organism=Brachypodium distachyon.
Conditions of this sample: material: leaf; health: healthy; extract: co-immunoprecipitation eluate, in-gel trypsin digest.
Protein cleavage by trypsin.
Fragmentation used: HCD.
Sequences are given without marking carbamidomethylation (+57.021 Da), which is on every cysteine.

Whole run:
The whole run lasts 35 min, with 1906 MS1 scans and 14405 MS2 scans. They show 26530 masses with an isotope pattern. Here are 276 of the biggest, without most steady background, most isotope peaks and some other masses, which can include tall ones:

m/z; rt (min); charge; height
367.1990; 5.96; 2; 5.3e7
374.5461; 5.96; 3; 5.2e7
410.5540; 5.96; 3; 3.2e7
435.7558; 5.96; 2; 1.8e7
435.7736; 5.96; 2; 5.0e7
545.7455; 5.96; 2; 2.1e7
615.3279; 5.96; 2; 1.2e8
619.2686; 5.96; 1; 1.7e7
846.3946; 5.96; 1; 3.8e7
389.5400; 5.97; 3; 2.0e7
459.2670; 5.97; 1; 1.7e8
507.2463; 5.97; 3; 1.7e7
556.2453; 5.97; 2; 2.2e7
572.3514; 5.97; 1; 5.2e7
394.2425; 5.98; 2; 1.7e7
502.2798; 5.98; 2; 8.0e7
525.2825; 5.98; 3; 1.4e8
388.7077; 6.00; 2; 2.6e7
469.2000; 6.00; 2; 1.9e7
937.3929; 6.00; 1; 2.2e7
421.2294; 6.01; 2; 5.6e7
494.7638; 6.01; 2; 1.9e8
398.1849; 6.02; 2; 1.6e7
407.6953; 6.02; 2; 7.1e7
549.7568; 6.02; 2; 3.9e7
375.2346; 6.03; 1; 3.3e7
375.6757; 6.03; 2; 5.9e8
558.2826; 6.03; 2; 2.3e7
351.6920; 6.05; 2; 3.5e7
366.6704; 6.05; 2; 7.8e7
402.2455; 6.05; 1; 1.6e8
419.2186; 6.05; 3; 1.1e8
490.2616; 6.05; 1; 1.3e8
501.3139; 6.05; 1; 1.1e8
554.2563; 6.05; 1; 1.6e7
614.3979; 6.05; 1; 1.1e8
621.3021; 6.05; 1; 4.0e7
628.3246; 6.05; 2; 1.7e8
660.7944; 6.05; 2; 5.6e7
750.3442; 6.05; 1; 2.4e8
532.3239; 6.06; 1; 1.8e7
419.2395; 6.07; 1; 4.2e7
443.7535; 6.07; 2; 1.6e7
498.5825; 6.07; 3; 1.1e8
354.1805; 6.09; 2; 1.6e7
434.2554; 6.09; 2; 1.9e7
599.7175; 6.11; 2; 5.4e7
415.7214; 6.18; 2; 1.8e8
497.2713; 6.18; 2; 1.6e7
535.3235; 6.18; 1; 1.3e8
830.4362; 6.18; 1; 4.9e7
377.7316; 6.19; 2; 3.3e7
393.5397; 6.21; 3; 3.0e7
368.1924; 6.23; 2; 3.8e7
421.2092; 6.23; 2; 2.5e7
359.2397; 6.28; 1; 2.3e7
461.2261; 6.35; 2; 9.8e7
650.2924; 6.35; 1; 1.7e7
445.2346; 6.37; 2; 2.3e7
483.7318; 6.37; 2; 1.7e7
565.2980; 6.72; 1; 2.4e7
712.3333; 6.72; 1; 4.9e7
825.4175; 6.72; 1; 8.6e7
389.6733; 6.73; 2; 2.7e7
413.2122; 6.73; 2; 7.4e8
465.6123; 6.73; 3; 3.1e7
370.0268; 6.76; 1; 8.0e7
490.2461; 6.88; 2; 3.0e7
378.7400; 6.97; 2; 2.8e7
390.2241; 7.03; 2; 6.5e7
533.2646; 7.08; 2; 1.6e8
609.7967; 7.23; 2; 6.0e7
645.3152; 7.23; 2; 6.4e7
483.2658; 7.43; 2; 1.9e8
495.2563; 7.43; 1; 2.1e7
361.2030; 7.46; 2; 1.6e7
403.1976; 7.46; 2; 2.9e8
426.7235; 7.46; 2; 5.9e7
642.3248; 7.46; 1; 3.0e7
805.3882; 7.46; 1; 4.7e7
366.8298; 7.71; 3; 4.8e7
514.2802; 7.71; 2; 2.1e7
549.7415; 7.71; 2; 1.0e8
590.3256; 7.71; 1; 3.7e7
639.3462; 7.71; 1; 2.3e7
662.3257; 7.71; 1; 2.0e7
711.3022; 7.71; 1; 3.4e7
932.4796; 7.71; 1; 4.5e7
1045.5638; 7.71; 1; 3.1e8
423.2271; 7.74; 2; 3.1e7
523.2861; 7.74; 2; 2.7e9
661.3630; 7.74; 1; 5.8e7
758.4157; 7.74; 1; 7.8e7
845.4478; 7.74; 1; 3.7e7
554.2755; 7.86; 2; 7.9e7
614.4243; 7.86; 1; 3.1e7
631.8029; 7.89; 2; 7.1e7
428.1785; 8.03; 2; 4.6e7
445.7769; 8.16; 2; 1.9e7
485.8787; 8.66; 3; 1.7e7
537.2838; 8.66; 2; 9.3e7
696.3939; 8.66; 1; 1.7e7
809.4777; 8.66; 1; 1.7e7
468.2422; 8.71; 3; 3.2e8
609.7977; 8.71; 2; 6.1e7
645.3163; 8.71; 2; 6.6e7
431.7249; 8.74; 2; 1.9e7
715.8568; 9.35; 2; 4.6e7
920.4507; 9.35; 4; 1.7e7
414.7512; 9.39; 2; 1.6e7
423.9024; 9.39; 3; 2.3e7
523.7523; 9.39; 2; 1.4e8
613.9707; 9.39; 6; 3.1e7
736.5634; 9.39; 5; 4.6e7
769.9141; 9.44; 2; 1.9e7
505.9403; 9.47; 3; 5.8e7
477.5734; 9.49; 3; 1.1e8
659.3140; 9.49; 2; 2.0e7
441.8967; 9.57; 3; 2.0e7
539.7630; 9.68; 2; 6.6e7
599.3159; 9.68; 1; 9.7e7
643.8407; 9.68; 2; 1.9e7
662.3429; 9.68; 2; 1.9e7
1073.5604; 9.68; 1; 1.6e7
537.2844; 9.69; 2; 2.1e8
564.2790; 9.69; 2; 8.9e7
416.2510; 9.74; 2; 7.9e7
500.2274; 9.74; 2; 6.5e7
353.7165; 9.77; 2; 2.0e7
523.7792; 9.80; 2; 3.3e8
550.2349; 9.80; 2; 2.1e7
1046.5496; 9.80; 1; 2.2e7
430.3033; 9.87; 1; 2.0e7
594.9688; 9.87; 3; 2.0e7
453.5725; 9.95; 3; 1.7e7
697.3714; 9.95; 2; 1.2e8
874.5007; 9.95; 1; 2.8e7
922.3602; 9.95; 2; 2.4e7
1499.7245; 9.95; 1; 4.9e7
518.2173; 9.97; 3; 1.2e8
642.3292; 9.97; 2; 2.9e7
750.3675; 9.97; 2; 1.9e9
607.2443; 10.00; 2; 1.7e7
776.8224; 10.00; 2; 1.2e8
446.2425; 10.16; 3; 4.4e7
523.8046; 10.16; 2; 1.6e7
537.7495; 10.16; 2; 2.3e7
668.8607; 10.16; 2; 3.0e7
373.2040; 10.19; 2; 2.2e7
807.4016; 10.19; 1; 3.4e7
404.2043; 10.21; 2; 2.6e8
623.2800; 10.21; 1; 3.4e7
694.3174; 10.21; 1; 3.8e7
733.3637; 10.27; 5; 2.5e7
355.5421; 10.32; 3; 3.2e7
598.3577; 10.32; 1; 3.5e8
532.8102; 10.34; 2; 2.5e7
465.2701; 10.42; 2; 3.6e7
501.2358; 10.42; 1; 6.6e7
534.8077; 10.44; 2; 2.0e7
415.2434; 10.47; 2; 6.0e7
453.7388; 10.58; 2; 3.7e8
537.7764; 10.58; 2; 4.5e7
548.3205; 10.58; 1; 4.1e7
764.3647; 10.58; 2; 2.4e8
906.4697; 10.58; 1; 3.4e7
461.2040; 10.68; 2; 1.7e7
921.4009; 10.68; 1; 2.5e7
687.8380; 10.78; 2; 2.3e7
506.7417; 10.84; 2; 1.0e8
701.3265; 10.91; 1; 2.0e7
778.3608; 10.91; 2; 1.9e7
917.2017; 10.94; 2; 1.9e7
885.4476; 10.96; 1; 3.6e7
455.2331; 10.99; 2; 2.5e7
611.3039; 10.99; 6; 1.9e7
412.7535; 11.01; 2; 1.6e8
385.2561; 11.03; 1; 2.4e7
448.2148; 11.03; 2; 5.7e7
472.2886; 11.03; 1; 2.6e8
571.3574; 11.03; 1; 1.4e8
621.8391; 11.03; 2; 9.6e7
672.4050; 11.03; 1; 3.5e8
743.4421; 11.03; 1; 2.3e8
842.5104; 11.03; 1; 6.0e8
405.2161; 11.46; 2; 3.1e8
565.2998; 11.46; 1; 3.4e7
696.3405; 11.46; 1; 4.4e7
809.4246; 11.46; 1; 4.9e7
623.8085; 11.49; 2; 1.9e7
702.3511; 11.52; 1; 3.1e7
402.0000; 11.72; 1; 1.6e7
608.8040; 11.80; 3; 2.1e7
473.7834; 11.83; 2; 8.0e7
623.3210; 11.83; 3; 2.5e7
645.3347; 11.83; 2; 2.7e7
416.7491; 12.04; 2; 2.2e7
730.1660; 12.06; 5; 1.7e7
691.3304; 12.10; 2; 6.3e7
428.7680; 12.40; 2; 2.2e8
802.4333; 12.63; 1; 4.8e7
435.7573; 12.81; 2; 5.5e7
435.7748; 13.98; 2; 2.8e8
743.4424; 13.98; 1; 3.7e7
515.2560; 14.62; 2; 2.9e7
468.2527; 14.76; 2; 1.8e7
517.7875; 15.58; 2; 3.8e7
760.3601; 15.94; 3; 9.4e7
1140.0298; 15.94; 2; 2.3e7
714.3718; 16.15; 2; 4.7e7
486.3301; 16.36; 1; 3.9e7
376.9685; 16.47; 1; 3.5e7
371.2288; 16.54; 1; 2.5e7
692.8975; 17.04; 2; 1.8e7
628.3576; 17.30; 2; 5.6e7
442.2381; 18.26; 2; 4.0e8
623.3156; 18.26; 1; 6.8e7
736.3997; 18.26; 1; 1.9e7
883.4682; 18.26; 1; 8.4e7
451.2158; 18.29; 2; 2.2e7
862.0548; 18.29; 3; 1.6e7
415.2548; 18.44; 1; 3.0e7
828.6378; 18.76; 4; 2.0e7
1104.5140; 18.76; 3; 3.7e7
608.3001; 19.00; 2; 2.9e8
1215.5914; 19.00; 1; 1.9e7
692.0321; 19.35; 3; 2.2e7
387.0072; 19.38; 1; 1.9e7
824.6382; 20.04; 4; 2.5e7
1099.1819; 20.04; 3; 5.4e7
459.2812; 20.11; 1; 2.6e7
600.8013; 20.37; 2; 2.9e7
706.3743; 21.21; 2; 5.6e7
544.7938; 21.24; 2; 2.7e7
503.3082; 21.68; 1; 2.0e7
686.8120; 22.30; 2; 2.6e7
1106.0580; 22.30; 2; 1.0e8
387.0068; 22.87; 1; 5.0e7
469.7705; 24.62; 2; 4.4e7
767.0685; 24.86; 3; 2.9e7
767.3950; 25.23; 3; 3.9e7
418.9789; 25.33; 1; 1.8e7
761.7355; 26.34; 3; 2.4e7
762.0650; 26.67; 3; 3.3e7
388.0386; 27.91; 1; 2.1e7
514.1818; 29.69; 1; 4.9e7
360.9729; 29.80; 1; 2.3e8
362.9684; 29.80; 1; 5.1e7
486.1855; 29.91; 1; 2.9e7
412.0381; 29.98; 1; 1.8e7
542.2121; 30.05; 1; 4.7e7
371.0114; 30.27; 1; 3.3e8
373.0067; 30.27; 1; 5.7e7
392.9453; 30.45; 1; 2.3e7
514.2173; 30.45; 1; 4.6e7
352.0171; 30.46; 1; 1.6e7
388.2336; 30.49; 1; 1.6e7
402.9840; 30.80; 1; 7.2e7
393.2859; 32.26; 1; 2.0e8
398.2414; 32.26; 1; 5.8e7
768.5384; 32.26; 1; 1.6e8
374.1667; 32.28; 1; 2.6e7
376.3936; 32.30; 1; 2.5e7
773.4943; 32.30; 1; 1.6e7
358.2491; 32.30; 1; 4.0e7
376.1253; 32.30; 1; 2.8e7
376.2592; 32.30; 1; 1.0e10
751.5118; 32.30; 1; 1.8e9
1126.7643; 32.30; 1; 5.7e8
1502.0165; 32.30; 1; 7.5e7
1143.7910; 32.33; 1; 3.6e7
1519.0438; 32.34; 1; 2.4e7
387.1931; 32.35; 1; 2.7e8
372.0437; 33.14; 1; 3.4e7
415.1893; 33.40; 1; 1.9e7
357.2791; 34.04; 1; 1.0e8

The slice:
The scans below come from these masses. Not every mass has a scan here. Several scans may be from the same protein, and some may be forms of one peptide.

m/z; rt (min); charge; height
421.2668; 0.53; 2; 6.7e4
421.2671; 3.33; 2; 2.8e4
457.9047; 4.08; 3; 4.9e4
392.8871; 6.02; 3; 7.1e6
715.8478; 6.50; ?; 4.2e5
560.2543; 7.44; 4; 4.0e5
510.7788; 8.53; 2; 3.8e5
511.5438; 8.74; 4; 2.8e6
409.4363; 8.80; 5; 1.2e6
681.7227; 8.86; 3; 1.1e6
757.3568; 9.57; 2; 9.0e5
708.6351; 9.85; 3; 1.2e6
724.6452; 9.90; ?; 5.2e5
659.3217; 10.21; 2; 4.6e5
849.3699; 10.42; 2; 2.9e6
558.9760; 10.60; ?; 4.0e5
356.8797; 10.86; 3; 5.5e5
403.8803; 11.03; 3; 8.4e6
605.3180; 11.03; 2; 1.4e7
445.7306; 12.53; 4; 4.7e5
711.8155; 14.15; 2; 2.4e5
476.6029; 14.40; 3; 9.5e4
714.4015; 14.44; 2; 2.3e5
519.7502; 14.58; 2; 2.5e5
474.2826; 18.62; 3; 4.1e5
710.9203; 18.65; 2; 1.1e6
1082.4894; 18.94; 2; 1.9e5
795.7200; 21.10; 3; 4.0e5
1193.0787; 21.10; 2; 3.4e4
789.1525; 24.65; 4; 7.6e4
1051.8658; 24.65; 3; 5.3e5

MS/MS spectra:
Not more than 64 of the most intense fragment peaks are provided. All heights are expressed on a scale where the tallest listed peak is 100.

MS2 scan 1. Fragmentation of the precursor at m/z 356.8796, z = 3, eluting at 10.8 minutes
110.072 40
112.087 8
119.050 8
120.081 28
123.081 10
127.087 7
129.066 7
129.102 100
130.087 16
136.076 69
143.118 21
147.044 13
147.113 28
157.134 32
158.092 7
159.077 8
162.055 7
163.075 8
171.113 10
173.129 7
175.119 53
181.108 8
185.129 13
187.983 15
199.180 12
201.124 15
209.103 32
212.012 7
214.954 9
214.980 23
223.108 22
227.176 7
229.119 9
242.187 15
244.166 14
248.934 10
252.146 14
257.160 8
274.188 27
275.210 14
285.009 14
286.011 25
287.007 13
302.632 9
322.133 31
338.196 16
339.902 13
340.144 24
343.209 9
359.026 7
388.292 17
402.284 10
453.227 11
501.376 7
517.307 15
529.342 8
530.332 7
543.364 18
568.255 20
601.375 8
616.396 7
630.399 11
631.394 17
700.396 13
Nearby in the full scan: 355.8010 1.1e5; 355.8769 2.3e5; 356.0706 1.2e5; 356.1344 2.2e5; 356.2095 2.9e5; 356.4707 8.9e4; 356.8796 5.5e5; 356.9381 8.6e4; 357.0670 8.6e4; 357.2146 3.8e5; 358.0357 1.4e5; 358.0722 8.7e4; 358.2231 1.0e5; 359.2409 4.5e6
Fragment annotation:
m/z 147.113: y1 +K
m/z 275.210: y2 +K
m/z 388.292: y3 +L
m/z 501.376: y4 +L
m/z 209.103: b2 +HA
m/z 340.144: b3 +M
m/z 453.227: b4 +I
m/z 568.255: b5 +D
m/z 129.102: y1-H2O
m/z 130.087: y1-NH3
m/z 322.133: b3-H2O
m/z 181.108: a2
m/z 110.072: Imm-H
First choice: HAMIDLLKK (prob. 0.99)
Source protein: non-specific serine/threonine protein kinase (LOC100830800, I1GS06)

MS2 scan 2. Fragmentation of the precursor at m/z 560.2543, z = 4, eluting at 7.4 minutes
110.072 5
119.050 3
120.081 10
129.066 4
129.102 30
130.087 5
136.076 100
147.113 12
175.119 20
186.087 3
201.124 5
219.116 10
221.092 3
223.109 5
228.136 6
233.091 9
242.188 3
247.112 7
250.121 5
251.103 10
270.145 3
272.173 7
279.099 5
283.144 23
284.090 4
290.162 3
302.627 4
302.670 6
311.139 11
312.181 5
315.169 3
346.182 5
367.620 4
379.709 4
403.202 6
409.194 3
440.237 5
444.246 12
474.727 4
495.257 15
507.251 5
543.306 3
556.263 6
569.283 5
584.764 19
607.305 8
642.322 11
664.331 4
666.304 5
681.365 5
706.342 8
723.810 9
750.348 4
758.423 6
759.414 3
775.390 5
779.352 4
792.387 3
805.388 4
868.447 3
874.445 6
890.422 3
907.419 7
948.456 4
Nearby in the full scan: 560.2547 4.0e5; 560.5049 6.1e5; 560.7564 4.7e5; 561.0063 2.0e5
Fragment annotation:
m/z 175.119: y1 +R
m/z 312.181: y2 +H
m/z 440.237: y3 +Q
m/z 569.283: y4 +E
m/z 706.342: y5 +H
m/z 948.456: y7 +NQ
m/z 474.727: y7++
m/z 556.263: y8++ +Y
m/z 584.764: y9++ +G
m/z 666.304: y10++ +Y
m/z 723.810: y11++ +D
m/z 242.188: b2 +KL
m/z 444.246: b4 +SD
m/z 607.305: b5 +Y
m/z 664.331: b6 +G
m/z 792.387: b7 +Q
m/z 907.419: b8 +D
m/z 409.194: y6-NH3++
m/z 186.087: internal GQ
m/z 201.124: internal LS
m/z 221.092: internal YG
m/z 251.103: internal DY-CO
m/z 279.099: internal DY
m/z 110.072: Imm-H
m/z 136.076: Imm-Y
First choice: KLSDYGQDYGYNQHEQHR (prob. 0.99)
Source protein: RRM domain-containing protein (LOC100845610, I1I319)

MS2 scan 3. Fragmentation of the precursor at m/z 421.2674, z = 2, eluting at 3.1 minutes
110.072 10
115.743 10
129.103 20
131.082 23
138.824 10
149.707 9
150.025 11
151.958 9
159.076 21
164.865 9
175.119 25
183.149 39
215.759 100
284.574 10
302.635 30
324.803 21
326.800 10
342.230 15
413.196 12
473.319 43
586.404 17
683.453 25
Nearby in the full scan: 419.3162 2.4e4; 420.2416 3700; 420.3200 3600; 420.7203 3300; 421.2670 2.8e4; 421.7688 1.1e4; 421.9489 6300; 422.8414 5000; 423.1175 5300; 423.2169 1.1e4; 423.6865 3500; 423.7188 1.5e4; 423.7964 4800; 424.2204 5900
Fragment annotation:
m/z 175.119: y1 +R
m/z 473.319: y4 +AVK
m/z 586.404: y5 +I
m/z 683.453: y6 +P
m/z 342.230: y6++
m/z 159.076: b2 +GT
m/z 131.082: a2
First choice: GTPIAVKR (prob. 0.85); else none of these (prob. 0.15)
Source protein: non-specific serine/threonine protein kinase (LOC100830800, I1GS06)

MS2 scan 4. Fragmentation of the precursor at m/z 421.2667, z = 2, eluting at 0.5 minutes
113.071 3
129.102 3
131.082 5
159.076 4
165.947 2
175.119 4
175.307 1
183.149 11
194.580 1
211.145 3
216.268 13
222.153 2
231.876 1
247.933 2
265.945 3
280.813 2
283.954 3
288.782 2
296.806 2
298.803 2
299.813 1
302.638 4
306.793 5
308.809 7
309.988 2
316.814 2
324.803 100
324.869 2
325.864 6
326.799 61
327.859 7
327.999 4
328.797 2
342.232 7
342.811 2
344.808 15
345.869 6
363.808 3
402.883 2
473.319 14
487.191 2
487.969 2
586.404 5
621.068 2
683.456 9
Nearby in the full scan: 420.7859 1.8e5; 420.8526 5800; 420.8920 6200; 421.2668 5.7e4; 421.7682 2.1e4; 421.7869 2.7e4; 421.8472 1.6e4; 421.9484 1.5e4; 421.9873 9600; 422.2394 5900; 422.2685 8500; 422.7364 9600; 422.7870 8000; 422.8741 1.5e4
The same precursor as scan 3, but 3 min earlier. The peaks in common include that scan's b2, y1, y4, y5, y6 and y6++.
Fragment annotation:
m/z 175.119: y1 +R
m/z 473.319: y4 +AVK
m/z 586.404: y5 +I
m/z 683.456: y6 +P
m/z 342.232: y6++
m/z 159.076: b2 +GT
m/z 131.082: a2
First choice: GTPIAVKR (prob. 0.70); else none of these (prob. 0.30)
Source protein: non-specific serine/threonine protein kinase (LOC100830800, I1GS06), if the peptide is right

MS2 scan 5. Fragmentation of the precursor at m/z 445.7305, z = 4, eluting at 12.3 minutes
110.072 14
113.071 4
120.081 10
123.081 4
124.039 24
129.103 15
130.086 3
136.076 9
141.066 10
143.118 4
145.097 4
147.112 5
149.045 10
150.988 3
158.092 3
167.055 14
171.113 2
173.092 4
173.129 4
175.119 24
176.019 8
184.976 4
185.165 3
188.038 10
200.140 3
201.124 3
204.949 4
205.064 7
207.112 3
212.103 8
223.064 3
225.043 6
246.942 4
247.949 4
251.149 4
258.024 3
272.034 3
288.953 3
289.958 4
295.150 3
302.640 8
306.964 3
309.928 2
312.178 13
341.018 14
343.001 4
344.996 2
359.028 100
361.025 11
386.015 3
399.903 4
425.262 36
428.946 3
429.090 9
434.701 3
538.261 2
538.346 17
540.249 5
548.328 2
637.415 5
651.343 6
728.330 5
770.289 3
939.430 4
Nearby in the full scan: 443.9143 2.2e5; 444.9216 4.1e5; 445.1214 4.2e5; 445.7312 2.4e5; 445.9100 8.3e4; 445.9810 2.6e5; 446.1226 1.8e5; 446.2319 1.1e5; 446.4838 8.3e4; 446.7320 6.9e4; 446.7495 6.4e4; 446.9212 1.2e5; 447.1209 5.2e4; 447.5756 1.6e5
Fragment annotation:
m/z 175.119: y1 +R
m/z 312.178: y2 +H
m/z 425.262: y3 +I
m/z 538.346: y4 +I
m/z 637.415: y5 +V
m/z 205.064: b2 +GM(ox)
m/z 158.092: y1-NH3
m/z 295.150: y2-NH3
m/z 141.066: b2-CH4SO
m/z 212.103: b3-CH4SO
m/z 110.072: Imm-H
m/z 136.076: Imm-Y
First choice: GM(ox)AYLHNEPNVIIHR (prob. 0.90)
Source protein: non-specific serine/threonine protein kinase (LOC100830800, I1GS06)

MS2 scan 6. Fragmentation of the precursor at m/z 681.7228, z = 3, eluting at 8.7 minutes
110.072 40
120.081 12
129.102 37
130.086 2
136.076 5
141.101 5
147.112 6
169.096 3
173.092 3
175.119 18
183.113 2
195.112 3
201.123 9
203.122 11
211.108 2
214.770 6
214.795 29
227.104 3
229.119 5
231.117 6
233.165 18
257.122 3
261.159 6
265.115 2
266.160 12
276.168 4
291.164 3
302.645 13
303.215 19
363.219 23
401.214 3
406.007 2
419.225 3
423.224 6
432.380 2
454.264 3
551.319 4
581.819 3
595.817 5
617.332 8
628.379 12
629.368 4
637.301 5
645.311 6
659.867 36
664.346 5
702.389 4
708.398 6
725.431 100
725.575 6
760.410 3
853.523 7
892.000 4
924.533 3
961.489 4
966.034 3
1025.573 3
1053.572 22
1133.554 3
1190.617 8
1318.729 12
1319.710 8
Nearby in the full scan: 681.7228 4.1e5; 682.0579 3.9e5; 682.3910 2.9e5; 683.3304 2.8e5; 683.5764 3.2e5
Fragment annotation:
m/z 175.119: y1 +R
m/z 303.215: y2 +K
m/z 628.379: y5 +PVE
m/z 725.431: y6 +P
m/z 363.219: y6++
m/z 853.523: y7 +K
m/z 892.000: y15++
m/z 261.159: b2 +LF
m/z 617.332: b5 +EAR
m/z 924.533: b8 +PPL
m/z 1053.572: b9 +E
m/z 1190.617: b10 +H
m/z 595.817: b10++
m/z 1318.729: b11 +K
m/z 659.867: b11++
m/z 708.398: b12++ +P
m/z 551.319: y9-H2O++
m/z 233.165: a2
m/z 1025.573: a9
m/z 195.112: internal PP
m/z 201.123: internal VE-CO
m/z 211.108: internal VE-H2O
m/z 229.119: internal VE
m/z 266.160: internal HK
m/z 423.224: internal PPVE
m/z 454.264: internal PVEK
m/z 702.389: internal PPLEHK
m/z 110.072: Imm-H
m/z 120.081: Imm-F
First choice: LFEARPPLEHKPPVEKR (prob. 0.99)
Source protein: RRM domain-containing protein (LOC100845610, I1I319)

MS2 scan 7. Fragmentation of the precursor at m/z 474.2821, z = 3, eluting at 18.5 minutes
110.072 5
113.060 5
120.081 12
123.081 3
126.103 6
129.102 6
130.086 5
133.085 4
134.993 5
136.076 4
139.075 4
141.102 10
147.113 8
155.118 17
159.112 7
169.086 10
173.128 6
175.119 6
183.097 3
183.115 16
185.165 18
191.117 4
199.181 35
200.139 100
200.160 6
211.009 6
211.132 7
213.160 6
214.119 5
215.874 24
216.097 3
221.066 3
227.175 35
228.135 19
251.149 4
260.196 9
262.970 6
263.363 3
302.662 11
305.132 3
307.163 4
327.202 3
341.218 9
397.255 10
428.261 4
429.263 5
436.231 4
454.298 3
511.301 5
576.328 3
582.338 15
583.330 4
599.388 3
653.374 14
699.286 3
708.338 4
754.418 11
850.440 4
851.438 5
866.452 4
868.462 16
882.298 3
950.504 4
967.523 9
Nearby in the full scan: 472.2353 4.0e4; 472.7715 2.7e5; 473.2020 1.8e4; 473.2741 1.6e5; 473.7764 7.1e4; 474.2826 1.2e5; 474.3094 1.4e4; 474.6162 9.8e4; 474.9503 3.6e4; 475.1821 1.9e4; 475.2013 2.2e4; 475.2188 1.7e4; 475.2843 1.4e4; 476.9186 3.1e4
Fragment annotation:
m/z 147.113: y1 +K
m/z 260.196: y2 +L
m/z 397.255: y3 +H
m/z 511.301: y4 +N
m/z 582.338: y5 +A
m/z 653.374: y6 +A
m/z 754.418: y7 +T
m/z 868.462: y8 +N
m/z 967.523: y9 +V
m/z 228.135: b2 +NI
m/z 341.218: b3 +L
m/z 454.298: b4 +L
m/z 129.102: y1-H2O
m/z 130.086: y1-NH3
m/z 850.440: y8-H2O
m/z 851.438: y8-NH3
m/z 950.504: y9-NH3
m/z 200.139: a2
m/z 185.165: internal LV-CO
m/z 199.181: internal IL-CO
m/z 213.160: internal LV
m/z 214.119: internal VN
m/z 216.097: internal NT
m/z 227.175: internal IL
m/z 251.149: internal HL
m/z 327.202: internal LVN
m/z 436.231: internal ANHL
m/z 110.072: Imm-H
First choice: NILLVNTAANHLK (prob. 0.99)
Source protein: non-specific serine/threonine protein kinase (LOC100830800, I1GS06)

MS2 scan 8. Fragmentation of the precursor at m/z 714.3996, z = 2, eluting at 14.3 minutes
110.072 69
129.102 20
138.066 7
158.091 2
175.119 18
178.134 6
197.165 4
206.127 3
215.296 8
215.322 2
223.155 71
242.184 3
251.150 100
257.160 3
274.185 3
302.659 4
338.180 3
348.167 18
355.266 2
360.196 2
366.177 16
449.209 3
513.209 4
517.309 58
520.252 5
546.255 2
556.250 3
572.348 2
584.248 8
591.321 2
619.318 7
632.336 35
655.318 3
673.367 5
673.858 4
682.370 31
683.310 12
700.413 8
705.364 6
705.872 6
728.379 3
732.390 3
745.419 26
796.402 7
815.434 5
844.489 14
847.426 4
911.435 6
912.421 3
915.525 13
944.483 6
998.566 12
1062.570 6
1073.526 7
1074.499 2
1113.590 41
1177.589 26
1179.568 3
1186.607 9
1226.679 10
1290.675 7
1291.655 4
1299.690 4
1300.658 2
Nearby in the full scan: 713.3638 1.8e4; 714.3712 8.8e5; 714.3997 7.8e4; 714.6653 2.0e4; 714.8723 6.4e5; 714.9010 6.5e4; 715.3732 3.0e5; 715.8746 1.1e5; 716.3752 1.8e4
Fragment annotation:
m/z 175.119: y1 +R
m/z 360.196: y3 +NA
m/z 572.348: y5 +LV
m/z 700.413: y7 +GA
m/z 815.434: y8 +D
m/z 944.483: y9 +E
m/z 1073.526: y10 +E
m/z 1186.607: y11 +L
m/z 1299.690: y12 +L
m/z 242.184: b2 +KL
m/z 355.266: b3 +L
m/z 728.379: b6 +EED
m/z 158.091: y1-NH3
m/z 705.872: p-NH3++
First choice: KLLEEDGALVNAR (prob. 0.90)
Source protein: non-specific serine/threonine protein kinase (LOC100830800, I1GS06)
Likely also present: HLDM(ox)AVLDGSVVR (2+, m/z 714.37): b2 251.150, y2 274.185, b3 366.177, b4 513.209, y5 517.309, b5 584.248, y6 632.336, y7 745.419, b7 796.402, y8 844.489, y9 915.525, y11 1177.589, y12 1290.675

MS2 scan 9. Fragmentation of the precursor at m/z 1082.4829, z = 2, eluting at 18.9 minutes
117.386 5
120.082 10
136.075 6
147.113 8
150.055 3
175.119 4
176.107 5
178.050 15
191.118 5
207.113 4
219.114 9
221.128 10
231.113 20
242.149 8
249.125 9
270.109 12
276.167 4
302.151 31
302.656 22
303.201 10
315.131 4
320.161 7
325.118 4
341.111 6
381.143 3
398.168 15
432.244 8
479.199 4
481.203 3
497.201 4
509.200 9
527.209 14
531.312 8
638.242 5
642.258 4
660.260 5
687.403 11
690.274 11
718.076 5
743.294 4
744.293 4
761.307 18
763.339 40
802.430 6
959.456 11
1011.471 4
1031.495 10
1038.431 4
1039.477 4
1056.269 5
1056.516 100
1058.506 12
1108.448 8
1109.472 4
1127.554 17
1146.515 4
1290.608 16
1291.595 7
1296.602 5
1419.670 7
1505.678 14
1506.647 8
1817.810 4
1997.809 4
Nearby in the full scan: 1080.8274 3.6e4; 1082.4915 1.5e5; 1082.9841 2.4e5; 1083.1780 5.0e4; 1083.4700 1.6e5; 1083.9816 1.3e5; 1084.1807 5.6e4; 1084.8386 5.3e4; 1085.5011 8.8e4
Fragment annotation:
m/z 175.119: y1 +R
m/z 276.167: y2 +T
m/z 763.339: y6
m/z 959.456: y8 +PV
m/z 1056.516: y9 +P
m/z 1127.554: y10 +A
m/z 1290.608: y11 +Y
m/z 1419.670: y12 +E
m/z 219.114: b2 +FA
m/z 1108.448: b10
m/z 1039.477: y9-NH3
m/z 191.118: a2
m/z 320.161: a3
m/z 270.109: internal PGD
m/z 398.168: internal PGDQ
m/z 527.209: internal PGDQE
m/z 690.274: internal PGDQEY
m/z 120.082: Imm-F
m/z 136.075: Imm-Y
First choice: FAEPGDQEYAPPVPTCETR (prob. 0.99)
Source protein: RRM domain-containing protein (LOC100845610, I1I319)

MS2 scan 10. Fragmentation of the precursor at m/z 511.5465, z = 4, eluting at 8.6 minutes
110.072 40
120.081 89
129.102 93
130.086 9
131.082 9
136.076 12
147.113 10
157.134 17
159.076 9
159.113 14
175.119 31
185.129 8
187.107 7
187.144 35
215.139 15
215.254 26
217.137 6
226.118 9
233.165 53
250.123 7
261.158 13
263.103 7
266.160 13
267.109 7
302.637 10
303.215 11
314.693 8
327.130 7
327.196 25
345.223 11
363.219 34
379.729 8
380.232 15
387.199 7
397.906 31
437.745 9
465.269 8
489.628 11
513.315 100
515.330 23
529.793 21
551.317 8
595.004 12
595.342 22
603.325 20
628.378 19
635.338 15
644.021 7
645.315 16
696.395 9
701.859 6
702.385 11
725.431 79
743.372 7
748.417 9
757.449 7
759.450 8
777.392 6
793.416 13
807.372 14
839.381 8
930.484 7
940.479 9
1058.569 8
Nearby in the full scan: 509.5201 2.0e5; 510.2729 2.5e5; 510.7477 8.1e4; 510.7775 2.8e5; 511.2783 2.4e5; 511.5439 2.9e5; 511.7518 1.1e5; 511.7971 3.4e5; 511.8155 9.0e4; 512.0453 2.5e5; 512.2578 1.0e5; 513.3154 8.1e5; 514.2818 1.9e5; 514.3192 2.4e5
The same neutral mass as scan 6, at another charge and at about the same time. The peaks in common include scan 6's b2, y1, y2, y5, y6 and y6++.
Fragment annotation:
m/z 175.119: y1 +R
m/z 303.215: y2 +K
m/z 628.378: y5 +PVE
m/z 314.693: y5++
m/z 725.431: y6 +P
m/z 363.219: y6++
m/z 595.004: y15+++
m/z 644.021: y16+++ +F
m/z 261.158: b2 +LF
m/z 513.315: y4-H2O
m/z 551.317: y9-H2O++
m/z 233.165: a2
m/z 266.160: internal HK
m/z 267.109: internal EH
m/z 110.072: Imm-H
m/z 120.081: Imm-F
m/z 595.342: y15+++ isotope
First choice: LFEARPPLEHKPPVEKR (prob. 0.90)
Source protein: RRM domain-containing protein (LOC100845610, I1I319)

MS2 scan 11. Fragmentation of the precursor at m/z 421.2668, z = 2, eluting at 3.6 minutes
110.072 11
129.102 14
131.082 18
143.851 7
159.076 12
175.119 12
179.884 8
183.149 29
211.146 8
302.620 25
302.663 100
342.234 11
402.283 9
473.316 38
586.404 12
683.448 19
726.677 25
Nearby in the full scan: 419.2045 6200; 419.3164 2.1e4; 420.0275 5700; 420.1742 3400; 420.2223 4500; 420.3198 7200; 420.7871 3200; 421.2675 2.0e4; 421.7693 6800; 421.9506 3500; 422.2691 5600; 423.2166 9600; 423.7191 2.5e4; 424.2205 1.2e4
The same precursor as scan 3. Recurring here: scan 3's b2, y1, y4, y5, y6 and y6++.
Fragment annotation:
m/z 175.119: y1 +R
m/z 402.283: y3 +VK
m/z 473.316: y4 +A
m/z 586.404: y5 +I
m/z 683.448: y6 +P
m/z 342.234: y6++
m/z 159.076: b2 +GT
m/z 131.082: a2
First choice: GTPIAVKR (prob. 0.95)
Source protein: non-specific serine/threonine protein kinase (LOC100830800, I1GS06)

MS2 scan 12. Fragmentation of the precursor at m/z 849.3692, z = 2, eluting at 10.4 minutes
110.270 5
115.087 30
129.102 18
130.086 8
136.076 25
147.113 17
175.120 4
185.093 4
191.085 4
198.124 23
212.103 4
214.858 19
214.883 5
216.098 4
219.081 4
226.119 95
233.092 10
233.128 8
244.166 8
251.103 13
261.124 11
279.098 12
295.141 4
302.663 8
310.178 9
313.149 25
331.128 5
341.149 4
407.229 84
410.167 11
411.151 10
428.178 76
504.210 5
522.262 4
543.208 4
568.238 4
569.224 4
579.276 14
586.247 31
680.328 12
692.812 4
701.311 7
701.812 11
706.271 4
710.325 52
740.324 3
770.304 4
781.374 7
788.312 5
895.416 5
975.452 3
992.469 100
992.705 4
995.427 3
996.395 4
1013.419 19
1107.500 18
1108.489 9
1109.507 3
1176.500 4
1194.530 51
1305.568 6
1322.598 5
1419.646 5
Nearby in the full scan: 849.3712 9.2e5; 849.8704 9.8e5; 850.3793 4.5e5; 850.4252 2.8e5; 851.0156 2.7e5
Fragment annotation:
m/z 147.113: y1 +K
m/z 310.178: y2 +Y
m/z 407.229: y3 +P
m/z 522.262: y4 +D
m/z 579.276: y5 +G
m/z 680.328: y6 +T
m/z 781.374: y7 +T
m/z 895.416: y8 +N
m/z 992.469: y9 +P
m/z 1107.500: y10 +D
m/z 1194.530: y11 +S
m/z 1322.598: y12 +Q
m/z 1419.646: y13 +P
m/z 710.325: y13++
m/z 279.098: b2 +YD
m/z 504.210: b4 +PQ
m/z 706.271: b6 +SD
m/z 129.102: y1-H2O
m/z 130.086: y1-NH3
m/z 975.452: y9-NH3
m/z 1305.568: y12-NH3
m/z 701.311: y13-H2O++
m/z 701.812: y13-NH3++
m/z 251.103: a2
m/z 198.124: internal PQ-CO
m/z 212.103: internal PN
m/z 216.098: internal QS
m/z 226.119: internal PQ
m/z 233.128: internal PY-CO
m/z 261.124: internal PY
m/z 295.141: internal PQS-H2O
m/z 313.149: internal PQS
m/z 331.128: internal QSD
m/z 341.149: internal DPQ
m/z 428.178: internal DPQS
m/z 586.247: internal PNTTGD
m/z 136.076: Imm-Y
First choice: YDPQSDPNTTGDPYK (prob. 0.99)
Source protein: RRM domain-containing protein (LOC100845610, I1I319)

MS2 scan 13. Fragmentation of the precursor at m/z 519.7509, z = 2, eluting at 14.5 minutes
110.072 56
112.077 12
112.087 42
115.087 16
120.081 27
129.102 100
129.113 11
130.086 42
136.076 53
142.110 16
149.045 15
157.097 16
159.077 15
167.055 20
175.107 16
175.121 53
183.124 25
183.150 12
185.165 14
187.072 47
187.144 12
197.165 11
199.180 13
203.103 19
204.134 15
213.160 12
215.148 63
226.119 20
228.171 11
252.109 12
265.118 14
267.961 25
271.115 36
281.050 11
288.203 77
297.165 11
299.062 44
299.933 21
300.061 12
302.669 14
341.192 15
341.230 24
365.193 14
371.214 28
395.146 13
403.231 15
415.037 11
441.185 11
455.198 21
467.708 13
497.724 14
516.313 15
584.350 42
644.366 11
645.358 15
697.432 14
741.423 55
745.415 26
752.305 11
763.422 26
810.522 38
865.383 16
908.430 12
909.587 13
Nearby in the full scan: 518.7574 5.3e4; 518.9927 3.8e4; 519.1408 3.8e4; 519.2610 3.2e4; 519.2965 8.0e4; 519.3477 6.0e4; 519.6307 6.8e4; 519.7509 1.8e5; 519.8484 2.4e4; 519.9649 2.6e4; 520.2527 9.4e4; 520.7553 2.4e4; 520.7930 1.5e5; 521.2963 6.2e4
Fragment annotation: -
First choice: unassigned

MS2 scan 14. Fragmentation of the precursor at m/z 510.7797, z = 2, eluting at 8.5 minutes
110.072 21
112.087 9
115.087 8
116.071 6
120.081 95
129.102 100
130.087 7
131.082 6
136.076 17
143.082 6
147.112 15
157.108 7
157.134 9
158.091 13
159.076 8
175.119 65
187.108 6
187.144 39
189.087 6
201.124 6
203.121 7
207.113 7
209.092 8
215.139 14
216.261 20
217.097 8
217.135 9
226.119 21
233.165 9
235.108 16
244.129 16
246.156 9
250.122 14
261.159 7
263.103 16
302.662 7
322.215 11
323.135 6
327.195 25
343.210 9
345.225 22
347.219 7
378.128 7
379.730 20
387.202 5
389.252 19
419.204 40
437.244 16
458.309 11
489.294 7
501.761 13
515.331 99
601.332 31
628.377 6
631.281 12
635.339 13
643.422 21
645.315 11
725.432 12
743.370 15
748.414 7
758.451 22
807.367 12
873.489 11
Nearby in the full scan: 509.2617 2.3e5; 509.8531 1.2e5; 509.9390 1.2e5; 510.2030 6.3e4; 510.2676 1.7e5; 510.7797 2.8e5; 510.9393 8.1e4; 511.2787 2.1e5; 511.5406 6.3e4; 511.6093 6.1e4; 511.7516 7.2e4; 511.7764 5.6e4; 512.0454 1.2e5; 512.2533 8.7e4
Fragment annotation:
m/z 175.119: y1 +R
m/z 246.156: y2 +A
m/z 345.225: y3 +V
m/z 458.309: y4 +L
m/z 515.331: y5 +G
m/z 643.422: y6 +K
m/z 322.215: y6++
m/z 758.451: y7 +D
m/z 379.730: y7++
m/z 437.244: y8++ +D
m/z 263.103: b2 +FD
m/z 378.128: b3 +D
m/z 157.108: y1-H2O
m/z 158.091: y1-NH3
m/z 235.108: a2
m/z 244.129: internal DK
m/z 112.087: Imm-R-NH3
m/z 120.081: Imm-F
First choice: FDDKGLVAR (prob. 0.99)
Source protein: non-specific serine/threonine protein kinase (LOC100830800, I1GS06)

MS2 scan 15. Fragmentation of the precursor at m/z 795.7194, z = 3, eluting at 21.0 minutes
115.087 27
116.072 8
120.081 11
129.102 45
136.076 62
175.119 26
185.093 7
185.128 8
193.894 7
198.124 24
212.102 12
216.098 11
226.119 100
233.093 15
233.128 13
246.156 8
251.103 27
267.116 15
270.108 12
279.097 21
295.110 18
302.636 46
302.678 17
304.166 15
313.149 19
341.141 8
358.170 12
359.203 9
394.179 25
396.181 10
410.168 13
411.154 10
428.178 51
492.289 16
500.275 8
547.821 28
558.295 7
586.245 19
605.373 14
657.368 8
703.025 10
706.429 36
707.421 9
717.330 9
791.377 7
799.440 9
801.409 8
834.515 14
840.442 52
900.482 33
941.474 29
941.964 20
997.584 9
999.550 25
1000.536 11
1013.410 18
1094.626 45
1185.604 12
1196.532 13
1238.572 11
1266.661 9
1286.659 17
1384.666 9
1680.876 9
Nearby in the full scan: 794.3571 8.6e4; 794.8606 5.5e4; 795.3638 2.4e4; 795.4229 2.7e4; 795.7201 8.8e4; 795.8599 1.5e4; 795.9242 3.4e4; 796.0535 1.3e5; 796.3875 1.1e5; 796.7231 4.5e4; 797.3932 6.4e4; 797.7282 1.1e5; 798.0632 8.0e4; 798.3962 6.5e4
Compared with scan 12, this peptide measures about 687.41 Da heavier. The peaks in common include scan 12's b2. Shifted by that mass: scan 12's y1 to 834.515 (y7 here), y2 to 997.584 (y8 here), y3 to 1094.626 (y9 here), y5 to 1266.661 (y11 here).
Fragment annotation:
m/z 175.119: y1 +R
m/z 246.156: y2 +A
m/z 492.289: y4 +FV
m/z 605.373: y5 +L
m/z 706.429: y6 +T
m/z 834.515: y7 +K
m/z 997.584: y8 +Y
m/z 1094.626: y9 +P
m/z 547.821: y9++
m/z 1266.661: y11 +GD
m/z 840.442: y15++
m/z 941.474: y17++ +SD
m/z 703.025: y19+++ +PQ
m/z 279.097: b2 +YD
m/z 251.103: a2
m/z 270.108: internal GDP
m/z 313.149: internal PQS
m/z 428.178: internal DPQS
m/z 586.245: internal PNTTGD
m/z 120.081: Imm-F
m/z 136.076: Imm-Y
First choice: YDPQSDPNTTGDPYKTLFVAR (prob. 0.99)
Source protein: RRM domain-containing protein (LOC100845610, I1I319)

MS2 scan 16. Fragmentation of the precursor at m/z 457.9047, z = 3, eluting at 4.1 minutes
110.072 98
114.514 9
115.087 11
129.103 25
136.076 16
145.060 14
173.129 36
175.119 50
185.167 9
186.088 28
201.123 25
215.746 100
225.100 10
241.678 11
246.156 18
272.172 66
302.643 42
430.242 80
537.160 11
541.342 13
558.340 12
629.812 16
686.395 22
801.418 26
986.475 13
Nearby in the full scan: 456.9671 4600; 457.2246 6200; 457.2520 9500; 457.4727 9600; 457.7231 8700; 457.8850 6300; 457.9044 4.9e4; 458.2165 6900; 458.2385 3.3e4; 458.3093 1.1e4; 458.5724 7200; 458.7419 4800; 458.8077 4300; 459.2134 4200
Fragment annotation:
m/z 175.119: y1 +R
m/z 246.156: y2 +A
m/z 430.242: y4 +PS
m/z 558.340: y5 +K
m/z 686.395: y6 +Q
m/z 801.418: y7 +D
m/z 629.812: y12++
m/z 201.123: b2 +IS
m/z 173.129: a2
First choice: ISGQNADQKPSAR (prob. 0.99)
Source protein: RRM domain-containing protein (LOC100845610, I1I319)

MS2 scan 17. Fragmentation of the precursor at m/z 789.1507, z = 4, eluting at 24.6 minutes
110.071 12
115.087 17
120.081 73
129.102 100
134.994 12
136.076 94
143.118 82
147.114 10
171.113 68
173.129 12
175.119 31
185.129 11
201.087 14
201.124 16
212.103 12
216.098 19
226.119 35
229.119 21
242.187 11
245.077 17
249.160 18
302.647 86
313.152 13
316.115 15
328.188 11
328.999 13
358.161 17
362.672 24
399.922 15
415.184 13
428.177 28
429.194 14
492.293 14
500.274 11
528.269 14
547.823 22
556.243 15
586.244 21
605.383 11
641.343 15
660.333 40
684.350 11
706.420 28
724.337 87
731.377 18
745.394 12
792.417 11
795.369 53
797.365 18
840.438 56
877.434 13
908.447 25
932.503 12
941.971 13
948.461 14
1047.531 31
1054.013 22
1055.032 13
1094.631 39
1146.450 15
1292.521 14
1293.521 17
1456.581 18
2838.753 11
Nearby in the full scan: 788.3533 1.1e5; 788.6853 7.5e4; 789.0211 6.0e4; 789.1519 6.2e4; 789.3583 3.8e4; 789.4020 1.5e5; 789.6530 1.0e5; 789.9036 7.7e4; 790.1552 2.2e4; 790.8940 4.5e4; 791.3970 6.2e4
Relative to scan 15, the neutral mass is about 768.44 Da heavier. Shared peaks include that scan's y1, y4, y5, y6, y9, y9++ and y15++. Shifted by that mass: that scan's b2 to 1047.531 (b9 here).
Fragment annotation:
m/z 175.119: y1 +R
m/z 492.293: y4 +FVA
m/z 605.383: y5 +L
m/z 706.420: y6 +T
m/z 1094.631: y9 +PYK
m/z 547.823: y9++
m/z 840.438: y15++
m/z 1054.013: y19++
m/z 171.113: b2 +VA
m/z 415.184: b4 +ED
m/z 528.269: b5 +L
m/z 641.343: b6 +L
m/z 932.503: b8 +KY
m/z 1047.531: b9 +D
m/z 143.118: a2
m/z 500.274: a5
m/z 313.152: internal PQS
m/z 316.115: internal AED
m/z 358.161: internal EDL
m/z 428.177: internal DPQS
m/z 429.194: internal AEDL
m/z 586.244: internal PNTTGD
m/z 120.081: Imm-F
m/z 136.076: Imm-Y
First choice: VAEDLLKYDPQSDPNTTGDPYKTLFVAR (prob. 0.90)
Source protein: RRM domain-containing protein (LOC100845610, I1I319)

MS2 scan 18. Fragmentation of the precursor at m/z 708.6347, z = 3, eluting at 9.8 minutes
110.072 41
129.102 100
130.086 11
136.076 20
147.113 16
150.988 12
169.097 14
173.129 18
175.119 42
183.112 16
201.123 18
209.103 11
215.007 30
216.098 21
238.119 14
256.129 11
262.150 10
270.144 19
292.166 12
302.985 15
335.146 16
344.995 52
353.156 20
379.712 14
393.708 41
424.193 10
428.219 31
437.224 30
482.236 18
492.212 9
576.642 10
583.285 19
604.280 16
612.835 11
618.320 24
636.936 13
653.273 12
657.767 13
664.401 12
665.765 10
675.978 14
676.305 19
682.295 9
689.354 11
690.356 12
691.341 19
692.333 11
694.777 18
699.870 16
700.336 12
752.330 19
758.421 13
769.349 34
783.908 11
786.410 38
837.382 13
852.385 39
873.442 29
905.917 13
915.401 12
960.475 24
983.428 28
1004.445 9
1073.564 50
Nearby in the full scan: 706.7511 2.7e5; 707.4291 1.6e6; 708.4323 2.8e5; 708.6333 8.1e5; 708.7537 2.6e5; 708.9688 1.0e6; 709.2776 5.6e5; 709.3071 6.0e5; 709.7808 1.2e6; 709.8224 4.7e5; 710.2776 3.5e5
Fragment annotation:
m/z 175.119: y1 +R
m/z 482.236: y4 +GSY
m/z 583.285: y5 +T
m/z 769.349: y7 +GE
m/z 636.936: y16+++
m/z 216.098: b2 +SQ
m/z 353.156: b3 +H
m/z 424.193: b4 +A
m/z 653.273: b6 +ND
m/z 752.330: b7 +V
m/z 915.401: b8 +Y
m/z 852.385: y8-H3PO4
m/z 983.428: y9-H3PO4
m/z 492.212: y9-H3PO4++
m/z 837.382: y15-H3PO4++
m/z 905.917: y16-H3PO4++
m/z 335.146: b3-H2O
m/z 675.978: p-H3PO4+++
m/z 110.072: Imm-H
m/z 136.076: Imm-Y
First choice: SQHANDVYKMT(ph)GETGSYR (prob. 0.99)
Source protein: non-specific serine/threonine protein kinase (LOC100830800, I1GS06)

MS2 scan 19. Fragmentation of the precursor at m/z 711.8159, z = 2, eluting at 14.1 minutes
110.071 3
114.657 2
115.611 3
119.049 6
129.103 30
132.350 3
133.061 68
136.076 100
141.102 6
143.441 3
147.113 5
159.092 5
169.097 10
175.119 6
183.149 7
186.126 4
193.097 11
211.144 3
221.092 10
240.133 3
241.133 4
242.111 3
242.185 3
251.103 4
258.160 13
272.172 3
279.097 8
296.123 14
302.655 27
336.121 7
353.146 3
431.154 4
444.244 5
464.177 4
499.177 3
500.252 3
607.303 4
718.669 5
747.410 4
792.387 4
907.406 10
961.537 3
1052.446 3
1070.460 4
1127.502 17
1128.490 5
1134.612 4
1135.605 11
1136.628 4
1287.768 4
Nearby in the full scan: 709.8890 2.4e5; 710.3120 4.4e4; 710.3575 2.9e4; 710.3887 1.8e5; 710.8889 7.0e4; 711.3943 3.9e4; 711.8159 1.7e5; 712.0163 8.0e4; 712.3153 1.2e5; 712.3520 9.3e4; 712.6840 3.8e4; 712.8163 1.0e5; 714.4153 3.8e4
Relative to scan 2, the neutral mass is about 815.37 Da lighter. Shared peaks include that scan's b2, b4, b5, b7 and b8.
Fragment annotation:
m/z 133.061: y1 +N
m/z 296.123: y2 +Y
m/z 353.146: y3 +G
m/z 242.185: b2 +KL
m/z 444.244: b4 +SD
m/z 607.303: b5 +Y
m/z 792.387: b7 +GQ
m/z 907.406: b8 +D
m/z 1070.460: b9 +Y
m/z 1127.502: b10 +G
m/z 279.097: y2-NH3
m/z 336.121: y3-NH3
m/z 499.177: y4-NH3
m/z 193.097: internal YG-CO
m/z 221.092: internal YG
m/z 464.177: internal DYGQ
m/z 136.076: Imm-Y
First choice: KLSDYGQDYGYN (prob. 0.99)
Source protein: RRM domain-containing protein (LOC100845610, I1I319)

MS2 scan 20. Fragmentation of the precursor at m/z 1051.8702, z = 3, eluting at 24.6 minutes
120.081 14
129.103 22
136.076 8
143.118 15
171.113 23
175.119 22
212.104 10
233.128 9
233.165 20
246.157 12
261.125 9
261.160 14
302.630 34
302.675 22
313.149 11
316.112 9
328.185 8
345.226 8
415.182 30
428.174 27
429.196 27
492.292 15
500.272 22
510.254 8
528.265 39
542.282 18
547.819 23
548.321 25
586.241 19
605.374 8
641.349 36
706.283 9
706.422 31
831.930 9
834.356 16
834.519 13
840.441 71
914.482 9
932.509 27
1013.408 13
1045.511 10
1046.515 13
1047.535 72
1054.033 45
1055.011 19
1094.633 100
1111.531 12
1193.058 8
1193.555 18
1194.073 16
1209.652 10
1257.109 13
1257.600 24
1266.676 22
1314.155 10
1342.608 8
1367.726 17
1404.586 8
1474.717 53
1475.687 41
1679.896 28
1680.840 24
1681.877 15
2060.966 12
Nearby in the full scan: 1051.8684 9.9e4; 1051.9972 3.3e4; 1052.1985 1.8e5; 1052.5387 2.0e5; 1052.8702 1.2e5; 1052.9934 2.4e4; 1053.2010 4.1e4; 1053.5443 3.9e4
Same neutral mass as scan 17, at another charge and at about the same time. Shared peaks include that scan's y1, y4, y5, y6, y9, y9++, y15++ and y19++.
Fragment annotation:
m/z 175.119: y1 +R
m/z 246.157: y2 +A
m/z 345.226: y3 +V
m/z 492.292: y4 +F
m/z 605.374: y5 +L
m/z 706.422: y6 +T
m/z 834.519: y7 +K
m/z 1094.633: y9 +PY
m/z 547.819: y9++
m/z 1209.652: y10 +D
m/z 1266.676: y11 +G
m/z 1367.726: y12 +T
m/z 1679.896: y15 +PNT
m/z 840.441: y15++
m/z 1054.033: y19++
m/z 1111.531: y20++ +D
m/z 1193.058: y21++ +Y
m/z 1257.109: y22++ +K
m/z 171.113: b2 +VA
m/z 415.182: b4 +ED
m/z 528.265: b5 +L
m/z 641.349: b6 +L
m/z 932.509: b8 +KY
m/z 1047.535: b9 +D
m/z 1474.717: b13
m/z 831.930: y15-NH3++
m/z 1045.511: y19-NH3++
m/z 510.254: b5-H2O
m/z 914.482: b8-H2O
m/z 143.118: a2
m/z 500.272: a5
m/z 212.104: internal PN
m/z 233.128: internal PY-CO
m/z 233.165: internal LF-CO
m/z 261.125: internal PY
m/z 261.160: internal LF
m/z 313.149: internal PQS
m/z 316.112: internal AED
m/z 428.174: internal DPQS
m/z 429.196: internal AEDL
m/z 586.241: internal PNTTGD
m/z 120.081: Imm-F
m/z 136.076: Imm-Y
m/z 548.321: y9++ isotope
m/z 1193.555: y21++ isotope
m/z 1257.600: y22++ isotope
First choice: VAEDLLKYDPQSDPNTTGDPYKTLFVAR (prob. 0.99)
Source protein: RRM domain-containing protein (LOC100845610, I1I319)

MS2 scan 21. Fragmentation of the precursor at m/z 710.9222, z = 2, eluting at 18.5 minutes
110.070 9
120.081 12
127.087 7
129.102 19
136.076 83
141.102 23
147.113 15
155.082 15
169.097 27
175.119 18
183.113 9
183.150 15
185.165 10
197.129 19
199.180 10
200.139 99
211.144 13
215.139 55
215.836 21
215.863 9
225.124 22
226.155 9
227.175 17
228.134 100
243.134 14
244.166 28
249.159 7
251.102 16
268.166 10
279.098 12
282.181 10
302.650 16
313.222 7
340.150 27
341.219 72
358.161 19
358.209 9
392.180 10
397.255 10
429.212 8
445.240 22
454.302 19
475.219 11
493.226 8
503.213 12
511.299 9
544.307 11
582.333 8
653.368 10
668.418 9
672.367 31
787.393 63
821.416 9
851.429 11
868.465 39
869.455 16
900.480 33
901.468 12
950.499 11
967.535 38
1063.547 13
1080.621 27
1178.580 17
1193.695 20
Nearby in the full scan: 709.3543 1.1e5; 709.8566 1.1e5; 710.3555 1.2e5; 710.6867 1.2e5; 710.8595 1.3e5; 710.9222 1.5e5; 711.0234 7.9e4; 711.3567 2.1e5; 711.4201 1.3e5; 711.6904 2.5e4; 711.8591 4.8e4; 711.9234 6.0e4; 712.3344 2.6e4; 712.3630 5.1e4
Same neutral mass as scan 7, at another charge and at about the same time. The peaks in common include that scan's b4, y1, y3, y4, y5, y6, y8 and y9.
Fragment annotation:
m/z 147.113: y1 +K
m/z 397.255: y3 +HL
m/z 511.299: y4 +N
m/z 582.333: y5 +A
m/z 653.368: y6 +A
m/z 868.465: y8 +NT
m/z 967.535: y9 +V
m/z 1080.621: y10 +L
m/z 1193.695: y11 +L
m/z 228.134: b2 +NI
m/z 341.219: b3 +L
m/z 454.302: b4 +L
m/z 129.102: y1-H2O
m/z 851.429: y8-NH3
m/z 950.499: y9-NH3
m/z 200.139: a2
m/z 313.222: a3
m/z 110.070: Imm-H
First choice: NILLVNTAANHLK (prob. 0.99)
Source protein: non-specific serine/threonine protein kinase (LOC100830800, I1GS06)
Likely also present: ELDYLDGAVSNPK (2+, m/z 710.85): b2 243.134, y2 244.166, b3 358.161, y3 358.209, y4 445.240, y5 544.307, y7 672.367, y8 787.393, y9 900.480, y10 1063.547

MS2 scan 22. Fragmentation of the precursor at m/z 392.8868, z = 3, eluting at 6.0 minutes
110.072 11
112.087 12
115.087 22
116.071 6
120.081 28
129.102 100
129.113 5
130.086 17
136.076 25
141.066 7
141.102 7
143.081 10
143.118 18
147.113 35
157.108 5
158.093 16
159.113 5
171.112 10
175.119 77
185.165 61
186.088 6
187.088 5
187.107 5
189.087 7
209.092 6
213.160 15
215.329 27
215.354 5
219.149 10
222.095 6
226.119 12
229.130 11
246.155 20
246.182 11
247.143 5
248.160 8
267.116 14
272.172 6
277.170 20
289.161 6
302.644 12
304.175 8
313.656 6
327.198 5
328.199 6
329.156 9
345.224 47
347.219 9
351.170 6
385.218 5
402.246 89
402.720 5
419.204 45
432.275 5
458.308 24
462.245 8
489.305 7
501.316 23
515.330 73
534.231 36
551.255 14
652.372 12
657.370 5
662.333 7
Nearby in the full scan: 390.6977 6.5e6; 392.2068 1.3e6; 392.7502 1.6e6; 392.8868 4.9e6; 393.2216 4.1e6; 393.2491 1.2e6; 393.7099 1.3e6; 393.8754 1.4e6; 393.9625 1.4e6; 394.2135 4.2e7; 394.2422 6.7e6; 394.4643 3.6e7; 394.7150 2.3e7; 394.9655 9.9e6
Relative to scan 14, the neutral mass is about 156.09 Da heavier. Shared peaks include that scan's y1, y2, y3, y4 and y5. Moved by the same mass: that scan's b2 to 419.204 (b3 here), b3 to 534.231 (b4 here).
Fragment annotation:
m/z 175.119: y1 +R
m/z 246.155: y2 +A
m/z 345.224: y3 +V
m/z 458.308: y4 +L
m/z 515.330: y5 +G
m/z 304.175: b2 +RF
m/z 419.204: b3 +D
m/z 534.231: b4 +D
m/z 662.333: b5 +K
m/z 157.108: y1-H2O
m/z 158.093: y1-NH3
m/z 229.130: y2-NH3
m/z 328.199: y3-NH3
m/z 351.170: b6-H2O++
m/z 129.113: a1
m/z 112.087: Imm-R-NH3
m/z 120.081: Imm-F
First choice: RFDDKGLVAR (prob. 0.99)
Source protein: non-specific serine/threonine protein kinase (LOC100830800, I1GS06)

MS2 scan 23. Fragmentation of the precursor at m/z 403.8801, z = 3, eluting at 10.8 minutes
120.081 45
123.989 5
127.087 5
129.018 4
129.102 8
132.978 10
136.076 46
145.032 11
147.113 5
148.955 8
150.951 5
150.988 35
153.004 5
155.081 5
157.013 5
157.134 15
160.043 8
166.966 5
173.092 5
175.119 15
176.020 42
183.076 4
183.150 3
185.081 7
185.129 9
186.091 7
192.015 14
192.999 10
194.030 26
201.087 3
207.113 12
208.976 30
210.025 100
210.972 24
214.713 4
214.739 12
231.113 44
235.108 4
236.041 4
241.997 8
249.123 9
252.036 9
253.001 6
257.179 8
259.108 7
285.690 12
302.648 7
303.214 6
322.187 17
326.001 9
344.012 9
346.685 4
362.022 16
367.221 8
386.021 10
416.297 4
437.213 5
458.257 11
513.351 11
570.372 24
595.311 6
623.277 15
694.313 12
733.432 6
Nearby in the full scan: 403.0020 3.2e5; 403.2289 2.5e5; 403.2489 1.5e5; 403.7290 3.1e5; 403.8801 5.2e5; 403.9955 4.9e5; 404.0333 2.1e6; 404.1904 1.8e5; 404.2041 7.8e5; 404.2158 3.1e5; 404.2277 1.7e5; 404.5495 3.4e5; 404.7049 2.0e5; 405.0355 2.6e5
Fragment annotation:
m/z 175.119: y1 +R
m/z 303.214: y2 +K
m/z 416.297: y3 +I
m/z 513.351: y4 +P
m/z 257.179: y4++
m/z 570.372: y5 +G
m/z 285.690: y5++
m/z 733.432: y6 +Y
m/z 367.221: y6++
m/z 458.257: y8-H2O++
m/z 259.108: b2-H2O
m/z 249.123: a2
m/z 120.081: Imm-F
m/z 136.076: Imm-Y
First choice: EFEAYGPIKR (prob. 0.99)
Source protein: RRM domain-containing protein (LOC100845610, I1I319)

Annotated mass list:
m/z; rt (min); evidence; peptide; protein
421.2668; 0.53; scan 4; GTPIAVKR (uncertain); non-specific serine/threonine protein kinase (I1GS06), if the peptide is right
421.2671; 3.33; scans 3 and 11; GTPIAVKR; non-specific serine/threonine protein kinase (I1GS06)
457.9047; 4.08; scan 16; ISGQNADQKPSAR; RRM domain-containing protein (I1I319)
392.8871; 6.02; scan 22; RFDDKGLVAR; non-specific serine/threonine protein kinase (I1GS06)
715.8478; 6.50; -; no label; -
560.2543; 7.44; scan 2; KLSDYGQDYGYNQHEQHR; RRM domain-containing protein (I1I319)
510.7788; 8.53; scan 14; FDDKGLVAR; non-specific serine/threonine protein kinase (I1GS06)
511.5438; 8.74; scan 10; LFEARPPLEHKPPVEKR; RRM domain-containing protein (I1I319)
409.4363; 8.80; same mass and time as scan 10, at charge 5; LFEARPPLEHKPPVEKR; RRM domain-containing protein (I1I319)
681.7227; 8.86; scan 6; LFEARPPLEHKPPVEKR; RRM domain-containing protein (I1I319)
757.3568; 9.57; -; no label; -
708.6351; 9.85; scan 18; SQHANDVYKMT(ph)GETGSYR; non-specific serine/threonine protein kinase (I1GS06)
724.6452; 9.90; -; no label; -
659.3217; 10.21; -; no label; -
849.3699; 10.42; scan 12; YDPQSDPNTTGDPYK; RRM domain-containing protein (I1I319)
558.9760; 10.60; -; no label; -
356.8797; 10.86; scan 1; HAMIDLLKK; non-specific serine/threonine protein kinase (I1GS06)
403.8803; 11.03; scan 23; EFEAYGPIKR; RRM domain-containing protein (I1I319)
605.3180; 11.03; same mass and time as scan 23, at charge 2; EFEAYGPIKR; RRM domain-containing protein (I1I319)
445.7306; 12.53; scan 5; GM(ox)AYLHNEPNVIIHR; non-specific serine/threonine protein kinase (I1GS06)
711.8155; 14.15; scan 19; KLSDYGQDYGYN; RRM domain-containing protein (I1I319)
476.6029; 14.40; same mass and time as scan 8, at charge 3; KLLEEDGALVNAR; non-specific serine/threonine protein kinase (I1GS06)
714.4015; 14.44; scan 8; KLLEEDGALVNAR; non-specific serine/threonine protein kinase (I1GS06)
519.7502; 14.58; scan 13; no label; -
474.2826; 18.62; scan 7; NILLVNTAANHLK; non-specific serine/threonine protein kinase (I1GS06)
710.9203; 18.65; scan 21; NILLVNTAANHLK; non-specific serine/threonine protein kinase (I1GS06)
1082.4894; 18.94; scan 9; FAEPGDQEYAPPVPTCETR; RRM domain-containing protein (I1I319)
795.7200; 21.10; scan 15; YDPQSDPNTTGDPYKTLFVAR; RRM domain-containing protein (I1I319)
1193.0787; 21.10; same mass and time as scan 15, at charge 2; YDPQSDPNTTGDPYKTLFVAR; RRM domain-containing protein (I1I319)
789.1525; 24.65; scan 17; VAEDLLKYDPQSDPNTTGDPYKTLFVAR; RRM domain-containing protein (I1I319)
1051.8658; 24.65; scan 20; VAEDLLKYDPQSDPNTTGDPYKTLFVAR; RRM domain-containing protein (I1I319)

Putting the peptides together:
- Scans 1, 3, 5, 7, 8, 11, 14, 18, 21 and 22: 8 peptides of non-specific serine/threonine protein kinase (LOC100830800, I1GS06). These scans cover residues 31-40, 58-70, 120-128, 186-193, 273-287, 293-305 and 317-334 of its 442 residues. Scan 4 may belong here too.
- Scans 2, 6, 9, 10, 12, 15, 16, 17, 19, 20 and 23: 9 peptides of RRM domain-containing protein (LOC100845610, I1I319). These scans cover residues 50-66, 81-99, 118-145, 158-167, 237-249 and 400-417 of its 475 residues.